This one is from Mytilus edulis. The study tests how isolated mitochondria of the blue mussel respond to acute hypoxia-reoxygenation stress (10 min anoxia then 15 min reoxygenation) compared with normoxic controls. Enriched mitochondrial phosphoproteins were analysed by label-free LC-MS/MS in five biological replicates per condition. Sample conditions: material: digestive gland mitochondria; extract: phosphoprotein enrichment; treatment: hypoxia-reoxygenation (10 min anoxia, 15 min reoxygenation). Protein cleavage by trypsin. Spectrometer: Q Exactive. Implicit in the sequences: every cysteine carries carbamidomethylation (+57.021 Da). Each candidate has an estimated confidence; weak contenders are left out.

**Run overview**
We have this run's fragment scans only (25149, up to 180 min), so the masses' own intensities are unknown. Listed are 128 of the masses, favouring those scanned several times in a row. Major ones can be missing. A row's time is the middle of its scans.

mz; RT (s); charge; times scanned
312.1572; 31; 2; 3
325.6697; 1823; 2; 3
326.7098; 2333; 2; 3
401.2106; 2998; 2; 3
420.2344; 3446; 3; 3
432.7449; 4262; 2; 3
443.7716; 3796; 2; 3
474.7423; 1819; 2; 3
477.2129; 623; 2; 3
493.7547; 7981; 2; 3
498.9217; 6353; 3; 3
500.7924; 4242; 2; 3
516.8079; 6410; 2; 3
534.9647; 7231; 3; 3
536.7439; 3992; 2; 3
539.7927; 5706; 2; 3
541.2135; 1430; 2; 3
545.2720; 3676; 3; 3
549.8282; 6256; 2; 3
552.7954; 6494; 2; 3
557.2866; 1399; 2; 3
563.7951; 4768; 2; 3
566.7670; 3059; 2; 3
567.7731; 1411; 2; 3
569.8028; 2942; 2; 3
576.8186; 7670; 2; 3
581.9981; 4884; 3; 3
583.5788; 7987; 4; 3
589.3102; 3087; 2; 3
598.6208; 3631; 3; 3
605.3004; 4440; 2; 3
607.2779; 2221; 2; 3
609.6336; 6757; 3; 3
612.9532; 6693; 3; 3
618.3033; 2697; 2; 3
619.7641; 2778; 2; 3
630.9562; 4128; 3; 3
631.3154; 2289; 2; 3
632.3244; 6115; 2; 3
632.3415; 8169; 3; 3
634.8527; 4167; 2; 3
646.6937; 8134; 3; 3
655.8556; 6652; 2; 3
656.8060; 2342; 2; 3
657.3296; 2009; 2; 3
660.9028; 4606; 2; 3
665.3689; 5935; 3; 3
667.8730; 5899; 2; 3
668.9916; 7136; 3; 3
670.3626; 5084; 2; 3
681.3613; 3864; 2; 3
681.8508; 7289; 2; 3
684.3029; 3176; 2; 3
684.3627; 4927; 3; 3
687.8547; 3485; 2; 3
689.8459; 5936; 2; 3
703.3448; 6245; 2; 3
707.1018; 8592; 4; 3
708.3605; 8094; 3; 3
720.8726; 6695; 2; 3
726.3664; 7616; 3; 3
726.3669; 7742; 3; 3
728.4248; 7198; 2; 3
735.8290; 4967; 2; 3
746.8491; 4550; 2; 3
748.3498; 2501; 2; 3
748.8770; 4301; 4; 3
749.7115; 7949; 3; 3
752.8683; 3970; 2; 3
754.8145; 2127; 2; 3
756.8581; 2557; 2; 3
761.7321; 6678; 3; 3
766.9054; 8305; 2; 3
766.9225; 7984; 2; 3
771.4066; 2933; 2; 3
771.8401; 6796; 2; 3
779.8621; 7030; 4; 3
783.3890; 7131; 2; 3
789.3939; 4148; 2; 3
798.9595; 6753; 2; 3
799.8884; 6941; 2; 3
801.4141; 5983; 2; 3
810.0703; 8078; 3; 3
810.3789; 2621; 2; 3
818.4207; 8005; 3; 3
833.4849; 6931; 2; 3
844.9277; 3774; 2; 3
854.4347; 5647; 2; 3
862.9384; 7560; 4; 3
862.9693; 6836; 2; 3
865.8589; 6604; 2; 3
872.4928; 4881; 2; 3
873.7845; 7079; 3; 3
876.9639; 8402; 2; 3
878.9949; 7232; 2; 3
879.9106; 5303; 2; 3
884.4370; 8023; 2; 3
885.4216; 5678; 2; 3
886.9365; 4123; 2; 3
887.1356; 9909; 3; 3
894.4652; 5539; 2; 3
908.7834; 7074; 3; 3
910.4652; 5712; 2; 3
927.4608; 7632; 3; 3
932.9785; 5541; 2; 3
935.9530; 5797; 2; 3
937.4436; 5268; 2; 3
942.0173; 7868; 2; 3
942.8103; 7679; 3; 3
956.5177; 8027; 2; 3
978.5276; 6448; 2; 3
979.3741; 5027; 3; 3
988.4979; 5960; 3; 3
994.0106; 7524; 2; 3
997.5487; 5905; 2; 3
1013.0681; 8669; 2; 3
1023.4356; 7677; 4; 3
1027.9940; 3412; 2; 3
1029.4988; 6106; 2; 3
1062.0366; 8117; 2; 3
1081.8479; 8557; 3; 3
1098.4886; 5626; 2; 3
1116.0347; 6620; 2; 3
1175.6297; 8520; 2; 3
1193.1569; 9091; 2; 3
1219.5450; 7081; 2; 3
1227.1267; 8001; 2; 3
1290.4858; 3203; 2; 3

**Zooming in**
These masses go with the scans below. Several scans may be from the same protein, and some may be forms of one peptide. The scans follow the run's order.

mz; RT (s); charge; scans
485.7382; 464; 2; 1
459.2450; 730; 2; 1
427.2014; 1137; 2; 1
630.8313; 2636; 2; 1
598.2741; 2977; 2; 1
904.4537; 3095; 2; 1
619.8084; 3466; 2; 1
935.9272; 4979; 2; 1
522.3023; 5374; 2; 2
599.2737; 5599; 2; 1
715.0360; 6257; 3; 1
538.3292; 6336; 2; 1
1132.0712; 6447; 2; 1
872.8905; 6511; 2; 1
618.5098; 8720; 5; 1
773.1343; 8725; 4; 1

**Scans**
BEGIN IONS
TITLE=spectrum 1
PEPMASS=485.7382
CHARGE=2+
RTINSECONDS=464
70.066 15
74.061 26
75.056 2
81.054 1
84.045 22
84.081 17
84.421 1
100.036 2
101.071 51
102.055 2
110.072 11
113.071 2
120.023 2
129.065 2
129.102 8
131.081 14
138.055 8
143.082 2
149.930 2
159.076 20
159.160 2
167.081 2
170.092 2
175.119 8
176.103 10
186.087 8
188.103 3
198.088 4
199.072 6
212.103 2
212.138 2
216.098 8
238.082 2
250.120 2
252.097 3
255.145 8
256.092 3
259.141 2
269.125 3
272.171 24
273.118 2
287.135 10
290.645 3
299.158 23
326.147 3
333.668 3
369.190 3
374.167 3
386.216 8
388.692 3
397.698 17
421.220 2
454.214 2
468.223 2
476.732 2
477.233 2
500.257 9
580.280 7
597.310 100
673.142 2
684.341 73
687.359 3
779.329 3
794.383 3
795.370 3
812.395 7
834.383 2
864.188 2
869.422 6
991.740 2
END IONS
Peak annotations: 175.119 y1 | 272.171 y2 | 386.216 y3 | 500.257 y4 | 597.310 y5 | 299.158 y5^2 | 684.341 y6 | 812.395 y7 | 869.422 y8 | 159.076 b2 | 287.135 b3 | 374.167 b4 | 255.145 y2-NH3 | 369.190 y3-NH3 | 580.280 y5-NH3 | 290.645 y5-NH3^2 | 333.668 y6-H2O^2 | 794.383 y7-H2O | 795.370 y7-NH3 | 397.698 y7-H2O^2 | 269.125 b3-H2O | 779.329 b8-NH3 | 74.061 a1 | 131.081 a2 | 259.141 a3 | 476.732 precursor-H2O^2 | 186.087 int GQ | 188.103 int QS-CO | 198.088 int QS-H2O | 212.103 int PN | 216.098 int QS | 273.118 int GQS | 326.147 int PNN | 70.066 imm. P | 84.045 imm. Q-NH3 | 101.071 imm. Q | 477.233 precursor-H2O^2 isotope
Sequences that fit:
  TGQSPNNPR 99%
Protein: DUOX (MEDL_49122, A0A8S3TSJ0)

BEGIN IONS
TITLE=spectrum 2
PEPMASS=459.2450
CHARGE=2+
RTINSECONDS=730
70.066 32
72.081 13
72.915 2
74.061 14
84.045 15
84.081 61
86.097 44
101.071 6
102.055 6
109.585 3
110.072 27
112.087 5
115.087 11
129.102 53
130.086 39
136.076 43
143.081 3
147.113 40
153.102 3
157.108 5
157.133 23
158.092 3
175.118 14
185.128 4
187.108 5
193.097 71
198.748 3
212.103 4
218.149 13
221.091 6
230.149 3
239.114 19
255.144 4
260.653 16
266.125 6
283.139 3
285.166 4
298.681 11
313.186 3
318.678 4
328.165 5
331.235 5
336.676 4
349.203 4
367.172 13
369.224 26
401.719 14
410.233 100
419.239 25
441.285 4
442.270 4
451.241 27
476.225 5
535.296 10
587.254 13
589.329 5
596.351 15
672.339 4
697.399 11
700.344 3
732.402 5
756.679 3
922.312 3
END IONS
Peak annotations: 147.113 y1 | 218.149 y2 | 331.235 y3 | 230.149 y4^2 | 596.351 y5 | 298.681 y5^2 | 697.399 y6 | 349.203 y6^2 | 221.091 b2 | 587.254 b5 | 700.344 b6 | 129.102 y1-H2O | 130.086 y1-NH3 | 441.285 y4-H2O | 442.270 y4-NH3 | 193.097 a2 | 313.186 int QLA | 367.172 int THQ | 74.061 imm. T | 84.045 imm. Q-NH3 | 84.081 imm. K-NH3 | 86.097 imm. L/I | 101.071 imm. Q | 110.072 imm. H | 136.076 imm. Y
Sequences that fit:
  GYTHQLAK 99%
Protein: HSD17B12 (MEDL_21946, A0A8S3RGL6)

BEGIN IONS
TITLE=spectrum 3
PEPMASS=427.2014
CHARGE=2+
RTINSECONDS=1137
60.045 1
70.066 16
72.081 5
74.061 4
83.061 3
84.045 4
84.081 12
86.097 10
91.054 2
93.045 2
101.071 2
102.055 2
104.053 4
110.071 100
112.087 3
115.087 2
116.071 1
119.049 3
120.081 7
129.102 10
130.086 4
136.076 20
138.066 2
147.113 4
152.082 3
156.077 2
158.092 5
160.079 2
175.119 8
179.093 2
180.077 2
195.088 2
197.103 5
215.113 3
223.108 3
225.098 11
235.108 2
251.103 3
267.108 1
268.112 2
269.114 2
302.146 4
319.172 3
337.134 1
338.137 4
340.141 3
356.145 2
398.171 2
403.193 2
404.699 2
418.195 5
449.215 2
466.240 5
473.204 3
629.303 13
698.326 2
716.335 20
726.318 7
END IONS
Peak annotations: 175.119 y1 | 319.172 y3 | 466.240 y4 | 629.303 y5 | 716.335 y6 | 225.098 b2 | 340.141 b6^2 | 158.092 y1-NH3 | 215.113 y2-NH3 | 302.146 y3-NH3 | 449.215 y4-NH3 | 698.326 y6-H2O | 197.103 a2 | 418.195 precursor-H2O^2 | 223.108 int SY-CO | 235.108 int FS | 251.103 int SY | 398.171 int SYF | 60.045 imm. S | 110.071 imm. H | 112.087 imm. R-NH3 | 120.081 imm. F | 136.076 imm. Y
Sequences that fit:
  HSYFSGR 99%
Protein: C1QL (MEDL_38454, A0A8S3T1T3)

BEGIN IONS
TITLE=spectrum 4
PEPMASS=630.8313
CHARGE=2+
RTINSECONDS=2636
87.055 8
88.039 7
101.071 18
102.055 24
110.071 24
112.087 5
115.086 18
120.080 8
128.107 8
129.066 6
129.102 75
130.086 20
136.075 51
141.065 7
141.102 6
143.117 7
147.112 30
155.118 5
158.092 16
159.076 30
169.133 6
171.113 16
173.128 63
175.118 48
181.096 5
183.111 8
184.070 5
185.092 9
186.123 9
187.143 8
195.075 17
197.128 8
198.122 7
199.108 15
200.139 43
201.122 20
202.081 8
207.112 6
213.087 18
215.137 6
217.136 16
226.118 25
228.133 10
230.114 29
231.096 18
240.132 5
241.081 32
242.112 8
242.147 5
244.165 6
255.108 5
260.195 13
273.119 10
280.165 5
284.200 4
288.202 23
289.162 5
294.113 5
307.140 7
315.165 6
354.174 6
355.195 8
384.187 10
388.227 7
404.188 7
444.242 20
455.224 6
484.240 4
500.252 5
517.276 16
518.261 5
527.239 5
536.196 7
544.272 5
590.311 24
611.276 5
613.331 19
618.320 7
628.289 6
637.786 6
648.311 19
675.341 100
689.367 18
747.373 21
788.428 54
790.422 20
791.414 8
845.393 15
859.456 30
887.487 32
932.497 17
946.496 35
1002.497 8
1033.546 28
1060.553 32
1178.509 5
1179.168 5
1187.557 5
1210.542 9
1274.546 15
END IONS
Peak annotations: 175.118 y1 | 404.188 y3 | 517.276 y4 | 618.320 y5 | 675.341 y6 | 788.428 y7 | 859.456 y8 | 946.496 y9 | 1060.553 y10 | 201.122 b2 | 315.165 b3 | 158.092 y1-NH3 | 273.119 y2-NH3 | 500.252 y4-NH3 | 183.111 b2-H2O | 384.187 b4-H2O | 455.224 b5-H2O | 173.128 a2 | 87.055 imm. N | 88.039 imm. D | 112.087 imm. R-NH3
Sequences that fit:
  VTNSAIGTINDR 99%
Protein: LBP (MEDL_22794, A0A8S3RH79)

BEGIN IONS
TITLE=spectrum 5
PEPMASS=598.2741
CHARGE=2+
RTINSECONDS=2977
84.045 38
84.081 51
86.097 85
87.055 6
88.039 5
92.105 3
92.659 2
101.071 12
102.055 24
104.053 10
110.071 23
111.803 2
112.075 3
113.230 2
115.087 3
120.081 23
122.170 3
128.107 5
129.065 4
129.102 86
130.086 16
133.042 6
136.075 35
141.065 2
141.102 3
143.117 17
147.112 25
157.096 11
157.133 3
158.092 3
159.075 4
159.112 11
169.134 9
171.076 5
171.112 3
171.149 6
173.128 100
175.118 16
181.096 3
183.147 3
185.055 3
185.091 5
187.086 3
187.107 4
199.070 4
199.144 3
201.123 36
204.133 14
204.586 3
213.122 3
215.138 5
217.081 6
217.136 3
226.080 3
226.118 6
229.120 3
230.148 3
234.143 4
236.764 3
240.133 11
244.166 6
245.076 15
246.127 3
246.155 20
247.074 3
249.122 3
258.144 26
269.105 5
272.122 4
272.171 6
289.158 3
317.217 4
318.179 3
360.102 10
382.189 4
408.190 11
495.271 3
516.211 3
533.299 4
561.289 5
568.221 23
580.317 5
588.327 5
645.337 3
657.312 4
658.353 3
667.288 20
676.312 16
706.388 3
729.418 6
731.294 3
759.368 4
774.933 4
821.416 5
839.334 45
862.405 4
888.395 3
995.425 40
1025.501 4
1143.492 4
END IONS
Peak annotations: 147.112 y1 | 408.190 y3 | 568.221 y4 | 667.288 y5 | 839.334 y7 | 995.425 y9 | 201.123 b2 | 258.144 b3 | 129.102 y1-H2O | 130.086 y1-NH3 | 240.133 b3-H2O | 173.128 a2 | 230.148 a3 | 272.122 int VGD | 84.081 imm. K-NH3 | 86.097 imm. L/I | 88.039 imm. D | 133.042 imm. C(cam)
Sequences that fit:
  SIGVGDVCCTK 99%
Protein: TDRD1_4_6_7 (MEDL_21729, A0A8S3RG10)

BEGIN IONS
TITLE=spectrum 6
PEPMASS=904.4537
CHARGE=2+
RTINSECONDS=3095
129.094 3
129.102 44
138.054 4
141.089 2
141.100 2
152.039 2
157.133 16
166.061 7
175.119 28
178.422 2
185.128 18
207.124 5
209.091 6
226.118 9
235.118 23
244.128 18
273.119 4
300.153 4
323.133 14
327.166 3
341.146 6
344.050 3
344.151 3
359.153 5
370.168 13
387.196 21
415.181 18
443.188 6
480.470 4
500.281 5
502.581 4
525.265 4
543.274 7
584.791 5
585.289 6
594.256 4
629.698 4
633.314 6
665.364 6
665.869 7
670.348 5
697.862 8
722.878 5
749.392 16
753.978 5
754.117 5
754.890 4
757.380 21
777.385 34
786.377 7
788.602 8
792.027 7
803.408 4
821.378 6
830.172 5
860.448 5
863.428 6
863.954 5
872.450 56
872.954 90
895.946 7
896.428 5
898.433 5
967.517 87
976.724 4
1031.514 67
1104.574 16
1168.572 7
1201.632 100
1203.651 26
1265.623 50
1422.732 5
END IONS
Peak annotations: 175.119 y1 | 387.196 y3 | 500.281 y4 | 821.378 y7 | 1031.514 y9 | 1168.572 y10 | 584.791 y10^2 | 1265.623 y11 | 633.314 y11^2 | 185.128 b2 | 300.153 b3 | 415.181 b4 | 543.274 b5 | 777.385 b7 | 273.119 y2-NH3 | 370.168 y3-NH3 | 670.348 y6-CH4SO | 757.380 y7-CH4SO | 967.517 y9-CH4SO | 1104.574 y10-CH4SO | 1201.632 y11-CH4SO | 525.265 b5-H2O | 157.133 a2 | 749.392 a7 | 872.450 precursor-CH4SO^2 | 895.946 precursor-NH3^2 | 359.153 int DDK | 585.289 y10^2 isotope | 872.954 precursor-CH4SO^2 isotope
Sequences that fit:
  ALDDKPHPISM[+15.9949]SLPDR 99%
Protein: DUOX (MEDL_49122, A0A8S3TSJ0)

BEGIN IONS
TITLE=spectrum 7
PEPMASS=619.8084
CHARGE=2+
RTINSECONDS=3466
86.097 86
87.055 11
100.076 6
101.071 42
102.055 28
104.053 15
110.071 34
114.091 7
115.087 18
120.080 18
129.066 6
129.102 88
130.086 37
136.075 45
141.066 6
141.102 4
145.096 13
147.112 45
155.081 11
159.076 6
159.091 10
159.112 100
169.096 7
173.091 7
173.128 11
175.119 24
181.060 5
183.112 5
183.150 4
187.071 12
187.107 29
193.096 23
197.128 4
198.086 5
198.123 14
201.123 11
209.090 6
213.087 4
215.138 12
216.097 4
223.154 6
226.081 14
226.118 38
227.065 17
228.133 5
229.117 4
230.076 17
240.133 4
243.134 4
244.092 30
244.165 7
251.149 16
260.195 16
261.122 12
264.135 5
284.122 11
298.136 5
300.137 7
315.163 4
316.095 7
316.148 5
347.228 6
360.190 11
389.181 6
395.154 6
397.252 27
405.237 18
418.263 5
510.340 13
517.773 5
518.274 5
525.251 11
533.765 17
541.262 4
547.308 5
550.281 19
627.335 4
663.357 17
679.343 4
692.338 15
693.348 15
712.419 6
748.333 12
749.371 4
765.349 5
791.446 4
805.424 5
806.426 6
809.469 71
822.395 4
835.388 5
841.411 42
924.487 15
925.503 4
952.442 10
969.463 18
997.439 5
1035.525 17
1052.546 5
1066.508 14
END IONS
Peak annotations: 147.112 y1 | 260.195 y2 | 347.228 y3 | 418.263 y4 | 547.308 y5 | 841.411 y7 | 969.463 y8 | 1066.508 y9 | 533.765 y9^2 | 173.091 b2 | 129.102 y1-H2O | 130.086 y1-NH3 | 952.442 y8-NH3 | 525.251 y9-NH3^2 | 155.081 b2-H2O | 145.096 a2 | 389.181 int PQY | 86.097 imm. L/I | 101.071 imm. Q | 102.055 imm. E | 104.053 imm. M | 136.075 imm. Y
Sequences that fit:
  ATPQYMEASLK 99%
Protein: LBP (MEDL_22794, A0A8S3RH79)
Likely co-fragmented peptide: SVQDPAMLHLK (2+, m/z 619.83): 187.107 b2 | 315.163 b3 | 397.252 y3 | 510.340 y4 | 712.419 y6 | 809.469 y7 | 924.487 y8 | 1052.546 y9

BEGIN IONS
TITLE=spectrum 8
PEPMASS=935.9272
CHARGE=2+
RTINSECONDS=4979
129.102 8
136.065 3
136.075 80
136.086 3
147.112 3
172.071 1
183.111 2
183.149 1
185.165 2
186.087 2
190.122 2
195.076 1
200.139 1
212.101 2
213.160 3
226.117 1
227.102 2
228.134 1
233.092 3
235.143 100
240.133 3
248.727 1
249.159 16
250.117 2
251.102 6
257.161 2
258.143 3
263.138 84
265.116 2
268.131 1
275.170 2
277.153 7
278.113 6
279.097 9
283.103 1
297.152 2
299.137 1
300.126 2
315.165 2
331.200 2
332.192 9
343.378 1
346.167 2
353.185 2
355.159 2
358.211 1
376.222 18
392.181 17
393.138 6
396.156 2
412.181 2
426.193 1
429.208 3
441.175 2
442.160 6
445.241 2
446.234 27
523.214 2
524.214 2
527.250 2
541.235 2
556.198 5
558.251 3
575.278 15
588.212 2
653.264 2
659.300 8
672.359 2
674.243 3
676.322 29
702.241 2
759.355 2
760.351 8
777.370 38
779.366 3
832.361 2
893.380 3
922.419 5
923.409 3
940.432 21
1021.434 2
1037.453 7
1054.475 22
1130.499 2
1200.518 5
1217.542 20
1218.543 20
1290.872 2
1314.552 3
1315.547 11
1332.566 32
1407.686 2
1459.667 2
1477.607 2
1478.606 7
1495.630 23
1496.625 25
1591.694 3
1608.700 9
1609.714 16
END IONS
Peak annotations: 147.112 y1 | 446.234 y4 | 575.278 y5 | 760.351 y7 | 923.409 y8 | 1609.714 b15 | 129.102 y1-H2O | 429.208 y4-NH3 | 558.251 y5-NH3 | 1591.694 b15-H2O | 136.075 imm. Y
Sequences that fit:
  VCSTNSGLQYGQEQGNK isolated at M+1 35%
Protein: HSD17B12 (MEDL_21946, A0A8S3RGL6), if the peptide is right

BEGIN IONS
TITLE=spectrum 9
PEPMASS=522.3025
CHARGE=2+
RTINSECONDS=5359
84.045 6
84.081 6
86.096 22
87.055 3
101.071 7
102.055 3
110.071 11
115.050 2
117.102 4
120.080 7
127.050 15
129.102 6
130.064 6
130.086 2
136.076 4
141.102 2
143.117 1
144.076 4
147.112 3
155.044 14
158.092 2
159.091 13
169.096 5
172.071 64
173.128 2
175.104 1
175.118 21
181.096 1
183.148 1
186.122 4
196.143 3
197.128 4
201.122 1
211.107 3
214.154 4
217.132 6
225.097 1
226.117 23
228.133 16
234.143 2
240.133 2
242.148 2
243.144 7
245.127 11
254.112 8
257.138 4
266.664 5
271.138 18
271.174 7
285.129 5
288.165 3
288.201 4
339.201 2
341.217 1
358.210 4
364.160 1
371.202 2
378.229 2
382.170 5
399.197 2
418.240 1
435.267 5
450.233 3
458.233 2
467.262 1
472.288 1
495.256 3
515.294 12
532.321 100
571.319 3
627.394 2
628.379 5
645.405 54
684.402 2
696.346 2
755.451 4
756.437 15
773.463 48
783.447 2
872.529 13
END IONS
Peak annotations: 175.118 y1 | 288.201 y2 | 435.267 y3 | 532.321 y4 | 266.664 y4^2 | 645.405 y5 | 773.463 y6 | 872.529 y7 | 172.071 b2 | 271.138 b3 | 399.197 b4 | 158.092 y1-NH3 | 271.174 y2-NH3 | 418.240 y3-NH3 | 515.294 y4-NH3 | 628.379 y5-NH3 | 756.437 y6-NH3 | 155.044 b2-NH3 | 254.112 b3-NH3 | 382.170 b4-NH3 | 495.256 b5-NH3 | 144.076 a2 | 243.144 a3 | 214.154 int QL-CO | 217.132 int PF-CO | 228.133 int VQ | 242.148 int QL | 245.127 int PF | 339.201 int QLP | 341.217 int VQL | 358.210 int LPF | 84.045 imm. Q-NH3 | 86.096 imm. L/I | 87.055 imm. N | 101.071 imm. Q | 120.080 imm. F
Sequences that fit:
  GNVQLPFIR 99%
Protein: DUOX (MEDL_49122, A0A8S3TSJ0)
Likely co-fragmented peptide: HFPSINWLISHSK (3+, m/z 522.61): 147.112 y1 | 234.143 y2 | 371.202 y3 | 458.233 y4 | 571.319 y5 | 684.402 y6 | 696.346 b6

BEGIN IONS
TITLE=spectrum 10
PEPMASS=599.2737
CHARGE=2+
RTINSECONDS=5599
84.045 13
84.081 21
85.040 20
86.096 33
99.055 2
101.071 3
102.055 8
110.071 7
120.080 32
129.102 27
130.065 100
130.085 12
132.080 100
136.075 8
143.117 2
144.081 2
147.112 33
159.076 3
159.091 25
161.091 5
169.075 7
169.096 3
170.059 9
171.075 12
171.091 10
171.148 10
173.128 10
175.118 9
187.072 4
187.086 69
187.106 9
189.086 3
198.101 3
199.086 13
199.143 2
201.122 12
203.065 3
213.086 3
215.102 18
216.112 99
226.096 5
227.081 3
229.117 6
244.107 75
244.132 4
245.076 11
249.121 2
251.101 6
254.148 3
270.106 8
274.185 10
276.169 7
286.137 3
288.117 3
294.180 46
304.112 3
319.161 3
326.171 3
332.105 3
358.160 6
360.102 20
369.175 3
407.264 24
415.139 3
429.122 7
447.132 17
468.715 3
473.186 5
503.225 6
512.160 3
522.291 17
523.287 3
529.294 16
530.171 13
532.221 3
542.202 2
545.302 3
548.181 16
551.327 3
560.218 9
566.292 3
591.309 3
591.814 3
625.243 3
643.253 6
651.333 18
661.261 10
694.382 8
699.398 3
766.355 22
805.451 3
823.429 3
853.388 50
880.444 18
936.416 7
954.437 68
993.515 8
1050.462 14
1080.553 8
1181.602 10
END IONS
Peak annotations: 147.112 y1 | 294.180 y2 | 407.264 y3 | 522.291 y4 | 651.333 y5 | 326.171 y5^2 | 766.355 y6 | 853.388 y7 | 954.437 y8 | 244.107 b2 | 129.102 y1-H2O | 130.085 y1-NH3 | 276.169 y2-H2O | 936.416 y8-H2O | 468.715 y8-H2O^2 | 226.096 b2-H2O | 216.112 a2 | 161.091 int TS-CO | 171.075 int TS-H2O | 189.086 int TS | 201.122 int DL-CO | 203.065 int SD | 229.117 int DL | 245.076 int DE | 304.112 int TSD | 332.105 int SDE | 358.160 int EDL | 360.102 int DED | 447.132 int SDED | 473.186 int DEDL | 84.045 imm. E-H2O | 84.081 imm. K-NH3 | 86.096 imm. L/I | 102.055 imm. E | 120.080 imm. F | 159.091 imm. W
Sequences that fit:
  GWTSDEDLFK 99%
Protein: DUOX (MEDL_49122, A0A8S3TSJ0)

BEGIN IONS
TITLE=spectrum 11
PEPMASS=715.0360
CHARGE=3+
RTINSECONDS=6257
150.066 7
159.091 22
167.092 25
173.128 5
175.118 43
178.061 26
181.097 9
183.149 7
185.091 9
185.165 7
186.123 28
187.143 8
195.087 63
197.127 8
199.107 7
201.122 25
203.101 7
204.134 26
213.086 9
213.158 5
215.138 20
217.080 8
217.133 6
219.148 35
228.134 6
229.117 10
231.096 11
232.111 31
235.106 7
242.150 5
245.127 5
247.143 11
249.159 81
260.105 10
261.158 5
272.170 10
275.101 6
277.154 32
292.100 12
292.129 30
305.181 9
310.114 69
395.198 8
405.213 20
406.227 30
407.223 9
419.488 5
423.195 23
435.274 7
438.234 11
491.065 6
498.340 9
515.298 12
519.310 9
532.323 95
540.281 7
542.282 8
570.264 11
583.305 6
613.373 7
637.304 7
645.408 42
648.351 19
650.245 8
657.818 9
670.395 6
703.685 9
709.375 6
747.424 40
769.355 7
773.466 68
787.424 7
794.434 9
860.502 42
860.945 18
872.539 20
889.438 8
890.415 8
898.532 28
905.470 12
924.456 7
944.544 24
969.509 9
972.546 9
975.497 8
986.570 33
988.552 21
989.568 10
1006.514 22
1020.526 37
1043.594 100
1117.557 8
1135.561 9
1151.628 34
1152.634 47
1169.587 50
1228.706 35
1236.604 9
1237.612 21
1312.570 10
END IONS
Against scan 9, the neutral mass is about 1099.50 Da heavier. The peaks in common include that scan's y1, y3, y4, y5, y6 and y7.
Peak annotations: 175.118 y1 | 435.274 y3 | 532.323 y4 | 645.408 y5 | 773.466 y6 | 872.539 y7 | 986.570 y8 | 1043.594 y9 | 1228.706 y11 | 787.424 y14^2 | 860.945 y15^2 | 195.087 b2 | 310.114 b3 | 423.195 b4 | 570.264 b5 | 515.298 y4-NH3 | 292.100 b3-H2O | 203.101 b4-H2O^2 | 167.092 a2
Sequences that fit:
  GHDLFDTEGKGNVQLPFIR 99%
Protein: DUOX (MEDL_49122, A0A8S3TSJ0)

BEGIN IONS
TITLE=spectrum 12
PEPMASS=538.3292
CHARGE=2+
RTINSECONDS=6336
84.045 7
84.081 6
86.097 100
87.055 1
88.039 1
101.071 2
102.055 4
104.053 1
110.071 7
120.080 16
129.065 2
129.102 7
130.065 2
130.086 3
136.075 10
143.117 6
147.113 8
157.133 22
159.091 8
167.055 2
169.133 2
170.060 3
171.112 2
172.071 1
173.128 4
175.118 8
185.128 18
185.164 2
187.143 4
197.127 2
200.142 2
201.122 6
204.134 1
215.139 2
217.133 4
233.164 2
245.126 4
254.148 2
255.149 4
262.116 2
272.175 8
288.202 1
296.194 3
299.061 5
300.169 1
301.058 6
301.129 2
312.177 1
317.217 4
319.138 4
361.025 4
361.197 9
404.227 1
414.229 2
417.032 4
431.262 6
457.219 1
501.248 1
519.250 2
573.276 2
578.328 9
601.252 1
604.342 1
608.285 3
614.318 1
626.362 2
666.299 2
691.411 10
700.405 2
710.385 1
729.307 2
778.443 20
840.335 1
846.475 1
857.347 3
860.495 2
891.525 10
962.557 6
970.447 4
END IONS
Peak annotations: 147.113 y1 | 317.217 y3 | 431.262 y4 | 578.328 y5 | 691.411 y6 | 778.443 y7 | 891.525 y8 | 962.557 y9 | 185.128 b2 | 129.102 y1-H2O | 130.086 y1-NH3 | 414.229 y4-NH3 | 157.133 a2 | 143.117 int GI-CO | 171.112 int GI | 172.071 int NG | 173.128 int LS-CO | 201.122 int LS | 262.116 int FN | 319.138 int FNG | 84.081 imm. K-NH3 | 86.097 imm. L/I | 87.055 imm. N | 120.080 imm. F
Sequences that fit:
  LALSIFNGIK 99%
Protein: HSD17B12 (MEDL_21946, A0A8S3RGL6)

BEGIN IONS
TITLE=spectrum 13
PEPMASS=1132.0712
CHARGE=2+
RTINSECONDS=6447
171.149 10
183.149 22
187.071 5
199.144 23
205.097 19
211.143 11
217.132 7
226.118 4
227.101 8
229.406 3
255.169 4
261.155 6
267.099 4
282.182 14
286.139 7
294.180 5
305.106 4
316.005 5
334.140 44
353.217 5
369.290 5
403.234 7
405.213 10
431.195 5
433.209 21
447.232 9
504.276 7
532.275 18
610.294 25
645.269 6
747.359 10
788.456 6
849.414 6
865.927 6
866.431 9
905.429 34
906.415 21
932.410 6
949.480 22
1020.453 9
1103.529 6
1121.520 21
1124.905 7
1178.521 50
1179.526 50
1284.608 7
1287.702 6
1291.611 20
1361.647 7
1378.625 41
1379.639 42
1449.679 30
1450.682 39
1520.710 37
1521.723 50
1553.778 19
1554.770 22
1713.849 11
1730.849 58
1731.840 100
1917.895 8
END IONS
Peak annotations: -
Sequences that fit: unknown

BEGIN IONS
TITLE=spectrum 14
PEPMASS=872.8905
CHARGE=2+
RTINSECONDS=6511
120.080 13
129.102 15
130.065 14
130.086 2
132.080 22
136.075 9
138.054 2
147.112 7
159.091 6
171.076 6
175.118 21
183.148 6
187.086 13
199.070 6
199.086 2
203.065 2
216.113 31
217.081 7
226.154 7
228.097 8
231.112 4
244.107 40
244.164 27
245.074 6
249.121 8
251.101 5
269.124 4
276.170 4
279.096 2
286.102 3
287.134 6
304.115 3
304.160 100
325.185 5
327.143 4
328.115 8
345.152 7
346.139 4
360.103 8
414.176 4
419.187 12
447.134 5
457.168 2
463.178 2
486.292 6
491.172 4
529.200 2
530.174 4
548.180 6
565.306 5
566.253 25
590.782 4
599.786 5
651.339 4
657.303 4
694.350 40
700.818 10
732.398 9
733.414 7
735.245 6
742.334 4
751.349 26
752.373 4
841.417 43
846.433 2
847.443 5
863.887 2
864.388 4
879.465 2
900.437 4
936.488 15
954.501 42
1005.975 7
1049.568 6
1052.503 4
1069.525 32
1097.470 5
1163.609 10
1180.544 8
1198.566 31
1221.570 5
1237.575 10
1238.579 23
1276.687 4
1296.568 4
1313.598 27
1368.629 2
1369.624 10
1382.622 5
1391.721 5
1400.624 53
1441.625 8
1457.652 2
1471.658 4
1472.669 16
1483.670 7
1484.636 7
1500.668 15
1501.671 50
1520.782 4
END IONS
Against scan 10, the neutral mass is about 547.23 Da heavier. Shared peaks include scan 10's b2. Shifted by that mass: that scan's y1 to 694.350 (y5 here), y2 to 841.417 (y6 here), y3 to 954.501 (y7 here), y4 to 1069.525 (y8 here), y5 to 1198.566 (y9 here).
Peak annotations: 175.118 y1 | 304.160 y2 | 419.187 y3 | 566.253 y4 | 694.350 y5 | 841.417 y6 | 954.501 y7 | 1069.525 y8 | 1198.566 y9 | 599.786 y9^2 | 1313.598 y10 | 657.303 y10^2 | 1400.624 y11 | 700.818 y11^2 | 1501.671 y12 | 751.349 y12^2 | 244.107 b2 | 345.152 b3 | 1441.625 b12 | 287.134 y2-NH3 | 936.488 y7-H2O | 1052.503 y8-NH3 | 1180.544 y9-H2O | 590.782 y9-H2O^2 | 1296.568 y10-NH3 | 1382.622 y11-H2O | 1483.670 y12-H2O | 1484.636 y12-NH3 | 742.334 y12-H2O^2 | 327.143 b3-H2O | 414.176 b4-H2O | 529.200 b5-H2O | 216.113 a2 | 863.887 precursor-H2O^2 | 864.388 precursor-NH3^2 | 203.065 int SD | 217.081 int DE-CO | 245.074 int DE | 276.170 int FK | 286.102 int TSD-H2O | 304.115 int TSD | 360.103 int DED | 447.134 int SDED | 120.080 imm. F | 159.091 imm. W
Sequences that fit:
  GWTSDEDLFKFDER 99%
Protein: DUOX (MEDL_49122, A0A8S3TSJ0)

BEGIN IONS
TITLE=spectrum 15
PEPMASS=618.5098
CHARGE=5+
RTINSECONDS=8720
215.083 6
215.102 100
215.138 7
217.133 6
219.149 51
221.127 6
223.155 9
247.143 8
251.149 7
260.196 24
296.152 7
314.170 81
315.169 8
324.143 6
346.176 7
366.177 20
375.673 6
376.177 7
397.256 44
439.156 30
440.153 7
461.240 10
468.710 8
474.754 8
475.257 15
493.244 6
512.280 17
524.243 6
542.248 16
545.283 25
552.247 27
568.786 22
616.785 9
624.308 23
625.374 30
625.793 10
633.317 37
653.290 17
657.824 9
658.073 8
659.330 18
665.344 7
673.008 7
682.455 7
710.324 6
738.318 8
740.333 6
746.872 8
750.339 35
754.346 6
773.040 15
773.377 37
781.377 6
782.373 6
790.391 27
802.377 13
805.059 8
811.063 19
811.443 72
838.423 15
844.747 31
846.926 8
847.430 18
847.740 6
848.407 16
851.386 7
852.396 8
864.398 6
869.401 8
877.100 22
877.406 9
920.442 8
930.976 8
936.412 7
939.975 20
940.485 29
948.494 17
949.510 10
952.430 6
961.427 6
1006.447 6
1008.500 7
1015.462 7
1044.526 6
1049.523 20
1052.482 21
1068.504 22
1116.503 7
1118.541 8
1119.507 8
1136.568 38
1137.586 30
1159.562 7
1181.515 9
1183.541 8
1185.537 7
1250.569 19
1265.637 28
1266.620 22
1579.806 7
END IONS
Peak annotations: 260.196 y2 | 397.256 y3 | 512.280 y4 | 625.374 y5 | 811.443 y6 | 948.494 y7 | 474.754 y7^2 | 1136.568 y9 | 568.786 y9^2 | 1265.637 y10 | 633.317 y10^2 | 746.872 y12^2 | 1579.806 y13 | 790.391 y13^2 | 846.926 y14^2 | 939.975 y15^2 | 1008.500 y16^2 | 773.040 y19^3 | 215.102 b2 | 314.170 b3 | 461.240 b4 | 659.330 b6 | 624.308 y10-H2O^2 | 781.377 y13-H2O^2 | 838.423 y14-NH3^2 | 930.976 y15-H2O^2 | 215.138 int TI | 219.149 int VF-CO | 223.155 int HI-CO | 247.143 int VF | 251.149 int HI | 296.152 int HW-CO | 324.143 int HW | 346.176 int FPT | 366.177 int LDH | 439.156 int DDAH | 542.248 int PTIDD | 773.377 y19^3 isotope | 940.485 y15^2 isotope
Sequences that fit:
  DVVFPTIDDAHWLSNIESTHWLDHIK 99%
Protein: MTMR1_2 (MEDL_9081, A0A8S3QFX8)

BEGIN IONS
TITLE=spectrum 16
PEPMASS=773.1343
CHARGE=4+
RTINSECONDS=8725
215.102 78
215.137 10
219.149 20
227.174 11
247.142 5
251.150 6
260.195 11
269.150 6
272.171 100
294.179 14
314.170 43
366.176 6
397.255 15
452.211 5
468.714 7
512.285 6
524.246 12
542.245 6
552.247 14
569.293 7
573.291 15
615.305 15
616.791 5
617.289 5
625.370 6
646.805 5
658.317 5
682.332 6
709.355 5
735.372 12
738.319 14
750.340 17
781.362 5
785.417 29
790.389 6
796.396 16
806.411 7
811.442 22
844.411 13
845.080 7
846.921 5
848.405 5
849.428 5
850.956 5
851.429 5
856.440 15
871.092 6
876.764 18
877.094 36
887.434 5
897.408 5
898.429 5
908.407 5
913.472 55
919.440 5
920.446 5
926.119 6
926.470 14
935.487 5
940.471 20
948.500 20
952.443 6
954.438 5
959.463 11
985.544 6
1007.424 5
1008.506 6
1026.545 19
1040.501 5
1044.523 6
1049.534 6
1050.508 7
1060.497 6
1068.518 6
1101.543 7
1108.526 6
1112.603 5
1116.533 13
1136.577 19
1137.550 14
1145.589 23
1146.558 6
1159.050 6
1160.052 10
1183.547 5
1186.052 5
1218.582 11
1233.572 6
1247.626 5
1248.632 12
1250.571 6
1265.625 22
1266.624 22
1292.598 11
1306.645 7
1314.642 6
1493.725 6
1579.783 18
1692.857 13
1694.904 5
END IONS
Peak annotations: 260.195 y2 | 397.255 y3 | 512.285 y4 | 625.370 y5 | 811.442 y6 | 948.500 y7 | 1049.534 y8 | 1136.577 y9 | 1265.625 y10 | 1579.783 y13 | 790.389 y13^2 | 1692.857 y14 | 1008.506 y16^2 | 1101.543 y18^2 | 1159.050 y19^2 | 844.411 y21^3 | 1314.642 y22^2 | 876.764 y22^3 | 215.102 b2 | 314.170 b3 | 1247.626 y10-H2O | 366.176 int LDH | 542.245 int PTIDD | 877.094 y22^3 isotope | 1248.632 y10-H2O isotope | 1266.624 y10 isotope
Sequences that fit:
  DVVFPTIDDAHWLSNIESTHWLDHIK isolated at M+1 99%
Protein: MTMR1_2 (MEDL_9081, A0A8S3QFX8)

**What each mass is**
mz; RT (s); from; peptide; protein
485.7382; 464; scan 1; TGQSPNNPR; DUOX (A0A8S3TSJ0)
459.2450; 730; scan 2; GYTHQLAK; HSD17B12 (A0A8S3RGL6)
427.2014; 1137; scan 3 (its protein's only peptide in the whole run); HSYFSGR; C1QL (A0A8S3T1T3) (rests on one peptide)
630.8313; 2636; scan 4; VTNSAIGTINDR; LBP (A0A8S3RH79)
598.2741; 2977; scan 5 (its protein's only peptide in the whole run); SIGVGDVCCTK; TDRD1_4_6_7 (A0A8S3RG10) (rests on one peptide)
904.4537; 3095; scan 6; ALDDKPHPISM[+15.9949]SLPDR; DUOX (A0A8S3TSJ0)
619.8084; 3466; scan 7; ATPQYMEASLK; LBP (A0A8S3RH79)
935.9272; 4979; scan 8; VCSTNSGLQYGQEQGNK isolated at M+1 (only a guess); HSD17B12 (A0A8S3RGL6), if the peptide is right
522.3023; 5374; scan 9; GNVQLPFIR; DUOX (A0A8S3TSJ0)
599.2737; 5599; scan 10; GWTSDEDLFK; DUOX (A0A8S3TSJ0)
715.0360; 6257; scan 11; GHDLFDTEGKGNVQLPFIR; DUOX (A0A8S3TSJ0)
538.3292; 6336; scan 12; LALSIFNGIK; HSD17B12 (A0A8S3RGL6)
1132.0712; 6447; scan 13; unlabelled; -
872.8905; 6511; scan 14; GWTSDEDLFKFDER; DUOX (A0A8S3TSJ0)
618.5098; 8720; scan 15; DVVFPTIDDAHWLSNIESTHWLDHIK; MTMR1_2 (A0A8S3QFX8)
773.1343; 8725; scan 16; DVVFPTIDDAHWLSNIESTHWLDHIK isolated at M+1; MTMR1_2 (A0A8S3QFX8)

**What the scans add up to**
- Scans 1, 6, 9, 10, 11 and 14: 6 peptides of DUOX (MEDL_49122, A0A8S3TSJ0). These scans cover residues 127-145, 152-160, 196-211 and 276-289 of its 329 residues.
- Scans 2 and 12: 2 peptides of HSD17B12 (MEDL_21946, A0A8S3RGL6). These scans cover residues 31-40 and 73-80 of its 645 residues. Scan 8 may belong here too.
- Scans 4 and 7: 2 peptides of LBP (MEDL_22794, A0A8S3RH79). These scans cover residues 230-240 and 406-417 of its 494 residues.